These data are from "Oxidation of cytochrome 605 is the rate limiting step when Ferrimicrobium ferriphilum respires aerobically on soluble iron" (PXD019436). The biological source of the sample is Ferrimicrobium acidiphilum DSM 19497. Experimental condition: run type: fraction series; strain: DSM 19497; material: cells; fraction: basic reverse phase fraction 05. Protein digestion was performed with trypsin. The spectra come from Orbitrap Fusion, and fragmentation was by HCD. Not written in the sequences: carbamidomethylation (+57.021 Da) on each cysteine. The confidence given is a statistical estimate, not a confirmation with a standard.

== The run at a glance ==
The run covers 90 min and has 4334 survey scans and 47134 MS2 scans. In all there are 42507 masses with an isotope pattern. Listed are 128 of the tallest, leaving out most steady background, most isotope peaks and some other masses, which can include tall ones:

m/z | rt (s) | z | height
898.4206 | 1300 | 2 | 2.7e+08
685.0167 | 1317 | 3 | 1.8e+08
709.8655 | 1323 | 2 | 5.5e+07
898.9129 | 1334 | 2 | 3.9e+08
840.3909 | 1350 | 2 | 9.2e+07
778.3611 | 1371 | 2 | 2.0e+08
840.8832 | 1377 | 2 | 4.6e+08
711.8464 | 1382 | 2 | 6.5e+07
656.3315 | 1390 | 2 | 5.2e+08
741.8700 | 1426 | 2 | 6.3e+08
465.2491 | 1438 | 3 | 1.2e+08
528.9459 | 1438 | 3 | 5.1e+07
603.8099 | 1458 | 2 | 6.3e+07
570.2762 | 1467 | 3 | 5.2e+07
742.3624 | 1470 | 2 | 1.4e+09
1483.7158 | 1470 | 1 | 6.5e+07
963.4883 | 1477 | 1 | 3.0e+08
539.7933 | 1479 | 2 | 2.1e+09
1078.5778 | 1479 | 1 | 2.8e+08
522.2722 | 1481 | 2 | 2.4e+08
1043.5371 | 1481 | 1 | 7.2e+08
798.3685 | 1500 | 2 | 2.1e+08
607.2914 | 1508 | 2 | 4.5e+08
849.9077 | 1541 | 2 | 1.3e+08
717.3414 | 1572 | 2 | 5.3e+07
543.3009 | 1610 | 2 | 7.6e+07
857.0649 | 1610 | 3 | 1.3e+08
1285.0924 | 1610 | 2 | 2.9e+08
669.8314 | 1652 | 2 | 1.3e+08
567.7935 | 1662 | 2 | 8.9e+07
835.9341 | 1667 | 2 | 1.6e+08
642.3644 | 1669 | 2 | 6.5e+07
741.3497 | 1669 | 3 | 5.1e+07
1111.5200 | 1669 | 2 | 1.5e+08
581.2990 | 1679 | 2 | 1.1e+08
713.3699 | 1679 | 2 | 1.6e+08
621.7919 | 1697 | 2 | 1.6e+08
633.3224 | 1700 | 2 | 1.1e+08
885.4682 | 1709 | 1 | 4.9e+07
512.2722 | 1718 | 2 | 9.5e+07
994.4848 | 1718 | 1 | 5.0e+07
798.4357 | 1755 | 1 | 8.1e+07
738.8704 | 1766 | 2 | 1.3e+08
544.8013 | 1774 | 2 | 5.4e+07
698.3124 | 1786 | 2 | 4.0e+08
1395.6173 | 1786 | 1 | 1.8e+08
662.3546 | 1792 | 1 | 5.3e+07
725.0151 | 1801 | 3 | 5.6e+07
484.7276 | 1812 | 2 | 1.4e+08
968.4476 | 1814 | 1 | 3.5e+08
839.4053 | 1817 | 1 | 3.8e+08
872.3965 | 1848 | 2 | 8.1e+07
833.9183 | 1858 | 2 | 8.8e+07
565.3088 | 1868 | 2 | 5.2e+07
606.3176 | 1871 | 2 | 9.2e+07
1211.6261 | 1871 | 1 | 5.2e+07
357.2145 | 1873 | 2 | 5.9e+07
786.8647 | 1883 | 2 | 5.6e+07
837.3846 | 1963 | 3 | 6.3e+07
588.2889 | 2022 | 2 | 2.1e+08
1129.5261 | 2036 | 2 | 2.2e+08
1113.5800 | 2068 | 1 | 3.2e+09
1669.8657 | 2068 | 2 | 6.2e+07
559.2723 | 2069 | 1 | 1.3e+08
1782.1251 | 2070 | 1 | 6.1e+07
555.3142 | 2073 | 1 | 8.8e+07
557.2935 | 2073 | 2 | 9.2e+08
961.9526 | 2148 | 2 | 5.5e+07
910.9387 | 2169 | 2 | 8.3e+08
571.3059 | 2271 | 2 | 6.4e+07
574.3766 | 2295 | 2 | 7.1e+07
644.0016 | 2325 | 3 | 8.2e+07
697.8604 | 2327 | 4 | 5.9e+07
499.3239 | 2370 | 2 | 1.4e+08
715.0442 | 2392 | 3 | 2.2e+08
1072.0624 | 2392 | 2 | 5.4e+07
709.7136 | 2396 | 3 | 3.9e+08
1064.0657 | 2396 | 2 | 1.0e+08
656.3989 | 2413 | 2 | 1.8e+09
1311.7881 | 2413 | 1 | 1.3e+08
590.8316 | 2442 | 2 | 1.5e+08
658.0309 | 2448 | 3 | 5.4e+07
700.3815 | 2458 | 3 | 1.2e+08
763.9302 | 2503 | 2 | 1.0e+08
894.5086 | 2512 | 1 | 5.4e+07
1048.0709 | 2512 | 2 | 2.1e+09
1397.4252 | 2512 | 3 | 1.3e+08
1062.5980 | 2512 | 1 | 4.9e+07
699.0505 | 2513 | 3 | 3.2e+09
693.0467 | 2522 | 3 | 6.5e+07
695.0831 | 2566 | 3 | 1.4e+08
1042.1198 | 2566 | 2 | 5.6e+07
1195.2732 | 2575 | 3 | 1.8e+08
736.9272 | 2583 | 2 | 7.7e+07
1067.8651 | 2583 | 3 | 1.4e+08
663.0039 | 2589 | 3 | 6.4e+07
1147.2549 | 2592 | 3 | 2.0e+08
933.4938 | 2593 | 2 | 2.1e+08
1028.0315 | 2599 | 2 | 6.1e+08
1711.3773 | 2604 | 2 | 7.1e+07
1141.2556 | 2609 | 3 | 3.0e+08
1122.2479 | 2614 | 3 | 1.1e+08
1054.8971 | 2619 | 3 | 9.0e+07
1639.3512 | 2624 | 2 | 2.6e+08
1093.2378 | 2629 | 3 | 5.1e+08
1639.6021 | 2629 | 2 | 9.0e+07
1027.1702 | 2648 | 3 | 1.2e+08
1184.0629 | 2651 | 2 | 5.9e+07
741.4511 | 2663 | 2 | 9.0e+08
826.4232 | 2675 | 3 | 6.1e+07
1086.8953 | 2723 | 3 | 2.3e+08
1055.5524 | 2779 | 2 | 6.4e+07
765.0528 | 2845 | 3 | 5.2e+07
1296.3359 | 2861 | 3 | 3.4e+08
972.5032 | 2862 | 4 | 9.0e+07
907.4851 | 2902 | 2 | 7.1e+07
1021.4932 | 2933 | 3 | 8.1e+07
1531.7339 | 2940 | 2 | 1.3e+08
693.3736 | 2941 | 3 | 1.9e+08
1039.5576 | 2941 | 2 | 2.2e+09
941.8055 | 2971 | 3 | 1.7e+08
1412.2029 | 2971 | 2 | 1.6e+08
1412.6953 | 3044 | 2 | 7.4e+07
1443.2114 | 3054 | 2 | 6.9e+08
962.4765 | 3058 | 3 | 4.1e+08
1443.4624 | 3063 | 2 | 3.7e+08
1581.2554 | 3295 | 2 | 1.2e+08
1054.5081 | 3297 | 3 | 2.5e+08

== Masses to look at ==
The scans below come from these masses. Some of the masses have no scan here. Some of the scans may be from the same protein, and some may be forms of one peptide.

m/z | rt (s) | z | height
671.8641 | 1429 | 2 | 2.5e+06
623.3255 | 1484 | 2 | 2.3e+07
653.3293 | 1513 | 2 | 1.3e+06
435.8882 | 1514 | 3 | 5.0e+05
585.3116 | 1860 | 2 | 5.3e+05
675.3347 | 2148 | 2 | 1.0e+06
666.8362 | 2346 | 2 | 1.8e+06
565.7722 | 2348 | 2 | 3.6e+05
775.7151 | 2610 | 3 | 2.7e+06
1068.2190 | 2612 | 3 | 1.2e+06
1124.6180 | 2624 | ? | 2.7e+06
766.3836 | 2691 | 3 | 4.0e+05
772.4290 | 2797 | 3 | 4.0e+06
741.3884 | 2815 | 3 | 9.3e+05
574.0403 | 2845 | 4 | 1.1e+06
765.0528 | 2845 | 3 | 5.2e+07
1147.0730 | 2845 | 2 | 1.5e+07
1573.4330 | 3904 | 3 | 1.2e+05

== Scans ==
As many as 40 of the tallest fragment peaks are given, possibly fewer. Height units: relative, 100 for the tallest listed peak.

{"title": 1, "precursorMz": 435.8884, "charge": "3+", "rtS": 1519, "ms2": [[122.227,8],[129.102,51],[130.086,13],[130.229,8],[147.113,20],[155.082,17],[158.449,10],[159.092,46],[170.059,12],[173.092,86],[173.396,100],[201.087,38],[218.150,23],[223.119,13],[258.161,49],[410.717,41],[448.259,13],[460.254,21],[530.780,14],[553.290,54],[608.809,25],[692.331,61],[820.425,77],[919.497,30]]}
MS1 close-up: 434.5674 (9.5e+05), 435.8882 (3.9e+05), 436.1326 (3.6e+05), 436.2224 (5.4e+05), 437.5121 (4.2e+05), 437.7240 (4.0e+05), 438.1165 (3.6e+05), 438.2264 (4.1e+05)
Best candidate: AEWVKDEMVAK
Assignment confidence: almost certain, 99%
Labelled peaks: y1-H2O (129.102), y1-NH3 (130.086), y1 (147.113), W immonium (159.092), a2 (173.092), b2 (201.087), y2 (218.150), y7 2+ (410.717), y4 (448.259), y8 2+ (460.254), y9 2+ (553.290), y10-H2O 2+ (608.809), y6 (692.331), y7 (820.425), y8 (919.497)

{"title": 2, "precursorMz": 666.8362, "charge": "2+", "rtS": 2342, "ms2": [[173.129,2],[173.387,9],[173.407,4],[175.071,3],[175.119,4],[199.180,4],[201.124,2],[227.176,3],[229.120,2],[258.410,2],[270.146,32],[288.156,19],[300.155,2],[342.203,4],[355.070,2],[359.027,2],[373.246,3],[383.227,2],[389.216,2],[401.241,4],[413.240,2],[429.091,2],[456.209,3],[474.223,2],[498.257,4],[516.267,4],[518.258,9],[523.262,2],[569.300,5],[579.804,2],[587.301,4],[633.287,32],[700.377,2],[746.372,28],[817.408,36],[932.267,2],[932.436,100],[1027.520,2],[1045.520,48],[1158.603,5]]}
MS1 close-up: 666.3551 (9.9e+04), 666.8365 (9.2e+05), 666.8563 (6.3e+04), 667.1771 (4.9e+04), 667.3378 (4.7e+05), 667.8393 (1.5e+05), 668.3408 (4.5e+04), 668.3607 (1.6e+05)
Best candidate: SSLLDAIDEVDR
Assignment confidence: almost certain, 99%
Labelled peaks: int(SL-CO) (173.129), b2 (175.071), y1 (175.119), int(LL-CO) (199.180), int(SL) (201.124), int(LL) (227.176), int(LD) (229.120), b3-H2O (270.146), b3 (288.156), int(LDA) (300.155), int(LLD) (342.203), a4 (373.246), b4-H2O (383.227), y3 (389.216), b4 (401.241), int(LLDA) (413.240), b5-H2O (498.257), b5 (516.267), y4 (518.258), y9 2+ (523.262), b6-H2O (569.300), y10 2+ (579.804), b6 (587.301), y5 (633.287), y6 (746.372), y7 (817.408), y8 (932.436), y9-H2O (1027.520), y9 (1045.520), y10 (1158.603)

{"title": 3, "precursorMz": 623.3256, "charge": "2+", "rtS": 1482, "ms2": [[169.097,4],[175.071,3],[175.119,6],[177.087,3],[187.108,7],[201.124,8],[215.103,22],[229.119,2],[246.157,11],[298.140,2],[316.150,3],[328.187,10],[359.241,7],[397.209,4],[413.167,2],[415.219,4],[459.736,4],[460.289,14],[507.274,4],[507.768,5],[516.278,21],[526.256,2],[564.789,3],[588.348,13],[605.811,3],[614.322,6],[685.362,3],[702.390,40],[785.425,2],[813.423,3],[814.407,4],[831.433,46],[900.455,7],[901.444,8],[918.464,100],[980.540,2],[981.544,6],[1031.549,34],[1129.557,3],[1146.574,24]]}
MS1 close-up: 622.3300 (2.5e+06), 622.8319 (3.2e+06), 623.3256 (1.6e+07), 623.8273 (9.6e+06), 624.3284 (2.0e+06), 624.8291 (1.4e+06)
Best candidate: VSDATPSTLQAR
Assignment confidence: highly likely, 90%
Labelled peaks: b2-H2O (169.097), y1 (175.119), b2 (187.108), y2 (246.157), y11-H2O 2+ (564.789), y5 (588.348), precursor-H2O 2+ (614.322), y11-NH3 (1129.557), y11 (1146.574)

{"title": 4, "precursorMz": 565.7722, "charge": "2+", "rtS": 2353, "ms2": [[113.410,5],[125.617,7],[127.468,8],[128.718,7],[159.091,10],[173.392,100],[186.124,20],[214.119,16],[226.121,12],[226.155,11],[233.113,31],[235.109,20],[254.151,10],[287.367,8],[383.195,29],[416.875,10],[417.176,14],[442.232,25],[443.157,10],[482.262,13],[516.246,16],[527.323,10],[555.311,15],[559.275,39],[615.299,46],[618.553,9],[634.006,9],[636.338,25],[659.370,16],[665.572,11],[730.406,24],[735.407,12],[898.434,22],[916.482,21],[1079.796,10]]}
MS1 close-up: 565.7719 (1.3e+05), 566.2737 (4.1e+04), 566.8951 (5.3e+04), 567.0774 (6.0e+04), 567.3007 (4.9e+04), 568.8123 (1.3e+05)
Best candidate: DFPGVPEGVVD
Assignment confidence: more likely than not, 65%
Other possibilities: another sequence or form [less likely, 35%]
Labelled peaks: y2 (233.113), a2 (235.109), int(PGV) (254.151), int(GVPE) (383.195), b4 (417.176), int(PEGVV) (482.262), b5 (516.246), y6 (615.299), b9 (898.434)

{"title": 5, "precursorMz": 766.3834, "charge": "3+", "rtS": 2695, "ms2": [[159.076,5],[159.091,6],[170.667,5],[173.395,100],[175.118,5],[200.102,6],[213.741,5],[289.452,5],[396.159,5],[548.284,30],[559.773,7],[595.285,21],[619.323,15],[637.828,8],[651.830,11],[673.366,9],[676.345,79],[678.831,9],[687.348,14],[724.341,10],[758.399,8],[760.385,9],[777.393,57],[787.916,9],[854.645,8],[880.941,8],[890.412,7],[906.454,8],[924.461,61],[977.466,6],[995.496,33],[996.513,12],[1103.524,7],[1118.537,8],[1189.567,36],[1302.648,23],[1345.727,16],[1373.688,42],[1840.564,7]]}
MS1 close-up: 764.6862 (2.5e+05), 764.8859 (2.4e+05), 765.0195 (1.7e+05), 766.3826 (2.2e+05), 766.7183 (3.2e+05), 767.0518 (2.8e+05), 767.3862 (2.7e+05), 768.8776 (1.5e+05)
Best candidate: AQSW[+3.9949]LHYIDALAFTGAPFER
Assignment confidence: more likely than not, 80%
Other possibilities: another sequence or form [less likely, 20%]
Labelled peaks: int(TG) (159.076), W immonium (159.091), y1 (175.118), b2 (200.102), y4 (548.284), b9 2+ (559.773), b10 2+ (595.285), y5 (619.323), b11 2+ (651.830), y6 (676.345), b12-NH3 2+ (678.831), b12 2+ (687.348), precursor-H2O 3+ (760.385), y7 (777.393), b7 (890.412), y8-H2O (906.454), y8 (924.461), y9 (995.496), b9 (1118.537), b10 (1189.567), b11 (1302.648), b12 (1373.688)

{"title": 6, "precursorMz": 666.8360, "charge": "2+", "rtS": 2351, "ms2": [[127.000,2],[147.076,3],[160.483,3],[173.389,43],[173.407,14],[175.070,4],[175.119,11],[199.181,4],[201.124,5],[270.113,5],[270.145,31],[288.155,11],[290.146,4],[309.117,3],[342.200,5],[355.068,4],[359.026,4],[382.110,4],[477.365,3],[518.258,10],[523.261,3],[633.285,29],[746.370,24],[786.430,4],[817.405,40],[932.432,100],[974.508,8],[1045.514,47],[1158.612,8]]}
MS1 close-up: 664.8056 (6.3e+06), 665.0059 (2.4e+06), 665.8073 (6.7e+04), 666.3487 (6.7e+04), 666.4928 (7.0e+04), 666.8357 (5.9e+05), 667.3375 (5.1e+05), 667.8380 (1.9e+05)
Same precursor as scan 2 and at about the same time. Recurring here: scan 2's y1, y4, y5, y6, y7, y8, y9 and y9 2+.
Best candidate: SSLLDAIDEVDR
Assignment confidence: almost certain, 99%
Labelled peaks: a2 (147.076), b2 (175.070), y1 (175.119), int(SL) (201.124), b3-H2O (270.145), b3 (288.155), y2 (290.146), int(LLD) (342.200), y4 (518.258), y9 2+ (523.261), y5 (633.285), y6 (746.370), y7 (817.405), y8 (932.432), y9 (1045.514)

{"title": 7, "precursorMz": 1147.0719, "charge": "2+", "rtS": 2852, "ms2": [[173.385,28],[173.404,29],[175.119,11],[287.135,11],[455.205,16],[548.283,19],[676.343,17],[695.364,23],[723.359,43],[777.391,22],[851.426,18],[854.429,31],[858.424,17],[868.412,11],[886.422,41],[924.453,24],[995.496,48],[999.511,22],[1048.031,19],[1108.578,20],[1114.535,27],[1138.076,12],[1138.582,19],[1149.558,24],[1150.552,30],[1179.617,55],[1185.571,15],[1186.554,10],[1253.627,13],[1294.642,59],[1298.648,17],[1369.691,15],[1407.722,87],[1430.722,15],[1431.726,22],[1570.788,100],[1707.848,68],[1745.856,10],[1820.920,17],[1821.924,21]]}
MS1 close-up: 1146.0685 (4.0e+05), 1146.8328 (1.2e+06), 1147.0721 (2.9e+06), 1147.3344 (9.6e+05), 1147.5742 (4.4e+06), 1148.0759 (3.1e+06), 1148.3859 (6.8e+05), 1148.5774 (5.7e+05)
Best candidate: AQSWLHYIDALAFTGAPFER
Assignment confidence: almost certain, 99%
Labelled peaks: y1 (175.119), b3 (287.135), b4-H2O (455.205), y4 (548.283), y6 (676.343), y13-H2O 2+ (695.364), b6 (723.359), y7 (777.391), y15 2+ (854.429), a7 (858.424), b7-H2O (868.412), b7 (886.422), y8 (924.453), y9 (995.496), b8 (999.511), y10 (1108.578), b9 (1114.535), precursor-H2O 2+ (1138.076), precursor-H2O 2+ iso1 (1138.582), y11 (1179.617), b10 (1185.571), y12 (1294.642), b11 (1298.648), b12 (1369.691), y13 (1407.722), y14 (1570.788), y15 (1707.848), b16 (1745.856), y16 (1820.920), y16 iso1 (1821.924)

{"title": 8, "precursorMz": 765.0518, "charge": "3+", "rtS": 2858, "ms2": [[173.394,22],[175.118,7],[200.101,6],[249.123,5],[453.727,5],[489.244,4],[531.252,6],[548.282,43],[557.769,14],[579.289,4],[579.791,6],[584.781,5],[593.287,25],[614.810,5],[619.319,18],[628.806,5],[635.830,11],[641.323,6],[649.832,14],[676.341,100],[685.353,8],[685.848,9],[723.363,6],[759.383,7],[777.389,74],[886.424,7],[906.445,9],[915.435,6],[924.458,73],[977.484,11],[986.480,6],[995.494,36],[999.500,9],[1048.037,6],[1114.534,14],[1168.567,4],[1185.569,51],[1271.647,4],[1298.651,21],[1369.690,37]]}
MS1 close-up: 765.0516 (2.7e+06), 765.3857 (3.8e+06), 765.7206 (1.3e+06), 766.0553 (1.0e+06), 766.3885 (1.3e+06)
The same neutral mass as scan 7, at another charge and at about the same time. The peaks in common include that scan's b11, b12, y1, y4, y6, y7, y8 and y9.
Best candidate: AQSWLHYIDALAFTGAPFER
Assignment confidence: almost certain, 99%
Labelled peaks: y1 (175.118), b2 (200.101), int(FT) (249.123), y8-H2O 2+ (453.727), y9-H2O 2+ (489.244), y4-NH3 (531.252), y4 (548.282), b9 2+ (557.769), b10 2+ (593.287), y5 (619.319), b11-NH3 2+ (641.323), b11 2+ (649.832), y6 (676.341), b12 2+ (685.353), b12 2+ iso1 (685.848), b6 (723.363), precursor-NH3 3+ (759.383), y7 (777.389), b7 (886.424), y8-H2O (906.445), y8 (924.458), y9-H2O (977.484), y9 (995.494), b8 (999.500), b9 (1114.534), b10 (1185.569), b11 (1298.651), b12 (1369.690)

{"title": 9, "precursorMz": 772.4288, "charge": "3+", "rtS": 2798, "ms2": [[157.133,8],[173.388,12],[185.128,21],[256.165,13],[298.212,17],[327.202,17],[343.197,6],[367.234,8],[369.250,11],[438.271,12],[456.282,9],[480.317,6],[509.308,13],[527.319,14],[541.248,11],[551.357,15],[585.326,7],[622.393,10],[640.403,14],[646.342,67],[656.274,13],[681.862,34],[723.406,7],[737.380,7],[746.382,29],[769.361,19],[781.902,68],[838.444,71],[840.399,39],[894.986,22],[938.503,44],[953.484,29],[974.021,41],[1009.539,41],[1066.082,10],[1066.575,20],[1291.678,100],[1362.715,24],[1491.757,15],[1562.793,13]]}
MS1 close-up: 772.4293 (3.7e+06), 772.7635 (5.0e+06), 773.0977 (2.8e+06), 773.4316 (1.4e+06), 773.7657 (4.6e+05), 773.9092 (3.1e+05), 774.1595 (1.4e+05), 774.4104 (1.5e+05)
Best candidate: LAIAASLLAEAPQLLALDNHDR
Assignment confidence: almost certain, 99%
Labelled peaks: a2 (157.133), b2 (185.128), int(AIA) (256.165), b3 (298.212), int(AIAA) (327.202), int(IAAS) (343.197), b4 (369.250), b6-H2O (509.308), b6 (527.319), y4 (541.248), b7-H2O (622.393), b7 (640.403), y11 2+ (646.342), y5 (656.274), y12 2+ (681.862), y13-H2O 2+ (737.380), y13 2+ (746.382), y6 (769.361), y14 2+ (781.902), y15 2+ (838.444), y7 (840.399), y16 2+ (894.986), y17 2+ (938.503), y8 (953.484), y18 2+ (974.021), y19 2+ (1009.539), y20 2+ (1066.082), y9 (1066.575), y11 (1291.678), y12 (1362.715), y13 (1491.757), y14 (1562.793)

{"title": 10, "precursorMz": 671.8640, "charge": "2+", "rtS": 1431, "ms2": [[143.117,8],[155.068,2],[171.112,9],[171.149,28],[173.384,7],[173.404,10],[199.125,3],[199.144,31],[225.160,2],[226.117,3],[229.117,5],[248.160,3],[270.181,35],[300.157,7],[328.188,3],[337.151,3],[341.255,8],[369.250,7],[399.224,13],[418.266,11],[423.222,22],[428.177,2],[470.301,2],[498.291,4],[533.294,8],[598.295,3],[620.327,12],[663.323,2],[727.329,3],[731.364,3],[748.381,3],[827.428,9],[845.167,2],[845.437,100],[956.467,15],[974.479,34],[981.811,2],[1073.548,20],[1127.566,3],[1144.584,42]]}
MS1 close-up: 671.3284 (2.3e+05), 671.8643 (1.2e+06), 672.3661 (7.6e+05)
Best candidate: VVAVEPQSN[+0.9840]GITK
Assignment confidence: almost certain, 99%
Labelled peaks: int(VA-CO) (143.117), int(VA) (171.112), a2 (171.149), b2 (199.144), int(PQ) (226.117), int(VE) (229.117), y2 (248.160), b3 (270.181), int(AVE) (300.157), a4 (341.255), b4 (369.250), int(VAVE) (399.224), y4 (418.266), y8 2+ (423.222), int(PQSN[+0.9840]) (428.177), a5 (470.301), b5 (498.291), y5 (533.294), y6 (620.327), y7-NH3 (731.364), y7 (748.381), y8-H2O (827.428), y8 (845.437), y9-H2O (956.467), y9 (974.479), y10 (1073.548), y11-NH3 (1127.566), y11 (1144.584)

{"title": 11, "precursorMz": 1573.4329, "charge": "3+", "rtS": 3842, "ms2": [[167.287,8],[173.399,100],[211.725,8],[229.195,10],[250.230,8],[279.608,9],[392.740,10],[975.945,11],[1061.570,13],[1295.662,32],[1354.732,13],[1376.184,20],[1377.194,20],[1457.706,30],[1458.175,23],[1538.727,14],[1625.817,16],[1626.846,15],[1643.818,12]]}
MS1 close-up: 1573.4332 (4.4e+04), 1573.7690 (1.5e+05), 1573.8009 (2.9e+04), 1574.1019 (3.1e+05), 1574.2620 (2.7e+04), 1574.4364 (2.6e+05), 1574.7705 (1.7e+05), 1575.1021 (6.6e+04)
Best candidate: none found

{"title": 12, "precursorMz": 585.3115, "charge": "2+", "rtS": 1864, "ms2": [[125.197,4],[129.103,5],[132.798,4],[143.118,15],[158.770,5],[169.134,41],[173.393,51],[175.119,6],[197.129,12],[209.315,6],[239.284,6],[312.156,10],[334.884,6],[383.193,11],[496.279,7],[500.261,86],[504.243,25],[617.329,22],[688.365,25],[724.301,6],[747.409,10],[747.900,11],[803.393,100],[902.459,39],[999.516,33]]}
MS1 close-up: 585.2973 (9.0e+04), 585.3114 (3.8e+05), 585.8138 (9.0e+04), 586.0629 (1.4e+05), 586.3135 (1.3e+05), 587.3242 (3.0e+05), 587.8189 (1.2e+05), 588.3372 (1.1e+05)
Best candidate: GLPVDALAEER
Assignment confidence: almost certain, 99%
Labelled peaks: a2 (143.118), int(PV-CO) (169.134), y1 (175.119), int(PV) (197.129), int(PVD) (312.156), int(PVDA) (383.193), int(PVDAL) (496.279), y9 2+ (500.261), y4 (504.243), y5 (617.329), y6 (688.365), y7 (803.393), y8 (902.459), y9 (999.516)

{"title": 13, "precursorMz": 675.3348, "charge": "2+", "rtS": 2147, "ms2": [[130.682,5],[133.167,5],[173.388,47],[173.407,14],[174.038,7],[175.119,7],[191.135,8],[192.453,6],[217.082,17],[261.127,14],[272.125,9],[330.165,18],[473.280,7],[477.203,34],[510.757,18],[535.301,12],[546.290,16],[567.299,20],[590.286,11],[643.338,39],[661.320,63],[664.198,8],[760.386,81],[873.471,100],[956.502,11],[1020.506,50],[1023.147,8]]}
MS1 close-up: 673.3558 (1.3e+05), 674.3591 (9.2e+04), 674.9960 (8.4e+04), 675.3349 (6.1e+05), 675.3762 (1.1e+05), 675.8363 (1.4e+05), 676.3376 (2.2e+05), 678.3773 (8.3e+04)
Best candidate: TDLM[+15.9949]LVDELER
Assignment confidence: almost certain, 99%
Labelled peaks: y1 (175.119), b2 (217.082), int(LM[+15.9949]) (261.127), b3 (330.165), int(LM[+15.9949]LV) (473.280), b4 (477.203), y8 2+ (510.757), y9-CH4SO 2+ (535.301), y4 (546.290), y9 2+ (567.299), b5 (590.286), precursor-CH4SO 2+ (643.338), y5 (661.320), y6 (760.386), y7 (873.471), y8-CH4SO (956.502), y8 (1020.506)

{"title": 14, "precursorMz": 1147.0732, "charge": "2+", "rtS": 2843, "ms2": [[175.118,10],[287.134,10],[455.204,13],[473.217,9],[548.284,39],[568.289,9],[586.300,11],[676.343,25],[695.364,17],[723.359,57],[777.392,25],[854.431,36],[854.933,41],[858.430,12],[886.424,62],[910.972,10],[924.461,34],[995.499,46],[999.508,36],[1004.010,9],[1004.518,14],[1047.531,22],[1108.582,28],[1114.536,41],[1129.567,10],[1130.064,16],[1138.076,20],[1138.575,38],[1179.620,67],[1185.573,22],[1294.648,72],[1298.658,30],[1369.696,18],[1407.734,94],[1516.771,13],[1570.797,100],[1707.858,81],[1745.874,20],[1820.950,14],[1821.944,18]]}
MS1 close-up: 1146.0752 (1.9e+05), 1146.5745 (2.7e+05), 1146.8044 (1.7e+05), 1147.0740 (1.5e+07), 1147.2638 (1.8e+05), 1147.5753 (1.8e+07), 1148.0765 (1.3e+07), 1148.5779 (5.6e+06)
The same neutral mass as scan 8, at another charge and at about the same time. Shared peaks include scan 8's b11, b12, y1, y4, y6, y7, y8 and y9.
Best candidate: AQSWLHYIDALAFTGAPFER
Assignment confidence: almost certain, 99%
Labelled peaks: y1 (175.118), b3 (287.134), b4-H2O (455.204), b4 (473.217), y4 (548.284), b5-H2O (568.289), b5 (586.300), y6 (676.343), y13-H2O 2+ (695.364), b6 (723.359), y7 (777.392), y15 2+ (854.431), y15 2+ iso1 (854.933), a7 (858.430), b7 (886.424), y16 2+ (910.972), y8 (924.461), y9 (995.499), b8 (999.508), y17 2+ (1004.010), y17 2+ iso1 (1004.518), y18 2+ (1047.531), y10 (1108.582), b9 (1114.536), precursor-H2O 2+ (1138.076), precursor-NH3 2+ (1138.575), y11 (1179.620), b10 (1185.573), y12 (1294.648), b11 (1298.658), b12 (1369.696), y13 (1407.734), b13 (1516.771), y14 (1570.797), y15 (1707.858), b16 (1745.874), y16 (1820.950), y16 iso1 (1821.944)

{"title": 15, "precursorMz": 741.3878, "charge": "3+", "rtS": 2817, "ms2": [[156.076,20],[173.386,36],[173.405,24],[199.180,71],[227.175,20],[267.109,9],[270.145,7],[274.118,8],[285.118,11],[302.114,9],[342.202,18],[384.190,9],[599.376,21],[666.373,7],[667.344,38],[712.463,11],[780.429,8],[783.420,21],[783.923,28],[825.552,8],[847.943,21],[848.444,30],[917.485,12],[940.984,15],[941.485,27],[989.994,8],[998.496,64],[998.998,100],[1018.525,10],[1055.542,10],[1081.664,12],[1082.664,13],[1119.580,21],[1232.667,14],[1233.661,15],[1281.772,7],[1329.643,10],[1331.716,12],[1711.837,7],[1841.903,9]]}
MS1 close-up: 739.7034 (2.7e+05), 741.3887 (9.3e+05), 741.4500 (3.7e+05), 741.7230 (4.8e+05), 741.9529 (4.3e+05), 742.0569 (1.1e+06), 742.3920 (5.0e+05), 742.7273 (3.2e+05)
Best candidate: LIDWESFVLTTHLPSVVEH
Assignment confidence: almost certain, 99%
Labelled peaks: y1 (156.076), a2 (199.180), b2 (227.175), y2-H2O (267.109), int(DW-CO) (274.118), y2 (285.118), int(DW) (302.114), b3 (342.202), y3 (384.190), y12 2+ (666.373), y6 (667.344), y7 (780.429), y14 2+ (783.420), y14 2+ iso1 (783.923), y15 2+ (847.943), y15 2+ iso1 (848.444), y8 (917.485), y16 2+ (940.984), y16 2+ iso1 (941.485), y17 2+ (998.496), y17 2+ iso1 (998.998), y9 (1018.525), y10 (1119.580), y11 (1232.667), y11 iso1 (1233.661), y12 (1331.716)

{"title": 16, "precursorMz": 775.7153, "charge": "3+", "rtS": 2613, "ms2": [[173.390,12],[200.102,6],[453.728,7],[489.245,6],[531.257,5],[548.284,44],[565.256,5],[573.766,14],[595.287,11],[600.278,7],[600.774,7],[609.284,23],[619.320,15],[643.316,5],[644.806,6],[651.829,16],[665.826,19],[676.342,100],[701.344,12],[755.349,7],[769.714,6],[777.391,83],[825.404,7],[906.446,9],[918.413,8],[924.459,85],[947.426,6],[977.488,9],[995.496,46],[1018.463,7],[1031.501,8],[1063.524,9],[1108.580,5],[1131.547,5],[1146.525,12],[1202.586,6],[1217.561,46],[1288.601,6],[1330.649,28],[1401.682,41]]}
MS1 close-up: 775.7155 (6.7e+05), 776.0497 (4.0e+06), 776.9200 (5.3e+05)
Against scan 8, this peptide measures about 31.99 Da heavier. Recurring here: scan 8's b2, y4, y5, y6, y7, y8 and y9. Shifted by that mass, divided by the ion's charge: scan 8's b6 to 755.349, b7 to 918.413, b8 to 1031.501, b9 to 1146.525, b9 2+ to 573.766.
Best candidate: AQSW[+31.9898]LHYIDALAFTGAPFER
Assignment confidence: highly likely, 85%
Other possibilities: another sequence or form [less likely, 15%]
Labelled peaks: b2 (200.102), y8-H2O 2+ (453.728), y9-H2O 2+ (489.245), y4-NH3 (531.257), y4 (548.284), b9-NH3 2+ (565.256), b9 2+ (573.766), b5-H2O (600.278), b10-NH3 2+ (600.774), b10 2+ (609.284), y5 (619.320), b11 2+ (665.826), y6 (676.342), b12 2+ (701.344), b6 (755.349), precursor-H2O 3+ (769.714), y7 (777.391), b14 2+ (825.404), y8-H2O (906.446), b7 (918.413), y8 (924.459), y9-H2O (977.488), y9 (995.496), b8 (1031.501), y18 2+ (1063.524), y10 (1108.580), b9 (1146.525), b10 (1217.561), b11 (1330.649), b12 (1401.682)

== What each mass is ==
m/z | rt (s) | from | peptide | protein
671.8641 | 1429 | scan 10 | VVAVEPQSN[+0.9840]GITK | asrB
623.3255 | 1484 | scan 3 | VSDATPSTLQAR | Iron-sulfur cluster carrier protein (A0A0D8FV14)
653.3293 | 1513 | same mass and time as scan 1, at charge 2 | AEWVKDEMVAK | Short chain dehydrogenase (A0A0D8FU45)
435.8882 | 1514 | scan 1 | AEWVKDEMVAK | Short chain dehydrogenase (A0A0D8FU45)
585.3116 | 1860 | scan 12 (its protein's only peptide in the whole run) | GLPVDALAEER | uvrD2 (rests on one peptide)
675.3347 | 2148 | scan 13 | TDLM[+15.9949]LVDELER | asrB
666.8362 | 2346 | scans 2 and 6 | SSLLDAIDEVDR | Iron-sulfur cluster carrier protein (A0A0D8FV14)
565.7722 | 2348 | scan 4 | DFPGVPEGVVD (uncertain) | Short chain dehydrogenase (A0A0D8FU45), if the peptide is right
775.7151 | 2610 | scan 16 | AQSW[+31.9898]LHYIDALAFTGAPFER | yerB
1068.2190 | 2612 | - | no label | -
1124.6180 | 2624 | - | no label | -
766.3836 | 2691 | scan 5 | AQSW[+3.9949]LHYIDALAFTGAPFER (uncertain) | yerB, if the peptide is right
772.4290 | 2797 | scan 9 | LAIAASLLAEAPQLLALDNHDR | Short chain dehydrogenase (A0A0D8FU45)
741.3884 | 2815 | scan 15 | LIDWESFVLTTHLPSVVEH | Short chain dehydrogenase (A0A0D8FU45)
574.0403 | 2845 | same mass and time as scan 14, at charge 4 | AQSWLHYIDALAFTGAPFER | yerB
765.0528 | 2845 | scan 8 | AQSWLHYIDALAFTGAPFER | yerB
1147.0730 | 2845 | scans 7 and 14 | AQSWLHYIDALAFTGAPFER | yerB
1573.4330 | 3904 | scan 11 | no label | -

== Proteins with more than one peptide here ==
- Scans 1, 9 and 15: 3 peptides of Short chain dehydrogenase (FEAC_14400, A0A0D8FU45). These scans cover residues 239-249, 494-512 and 575-596 of its 774 residues. Scan 4 may belong here too.
- Scans 2, 3 and 6: 2 peptides of Iron-sulfur cluster carrier protein (FEAC_12760, A0A0D8FV14). These scans cover residues 2-13 and 65-76 of its 374 residues.
- Scans 10 and 13: 2 peptides of Anaerobic sulfite reductase subunit B (asrB, A0A0D8FXQ2). These scans cover residues 241-253 and 375-385 of its 454 residues.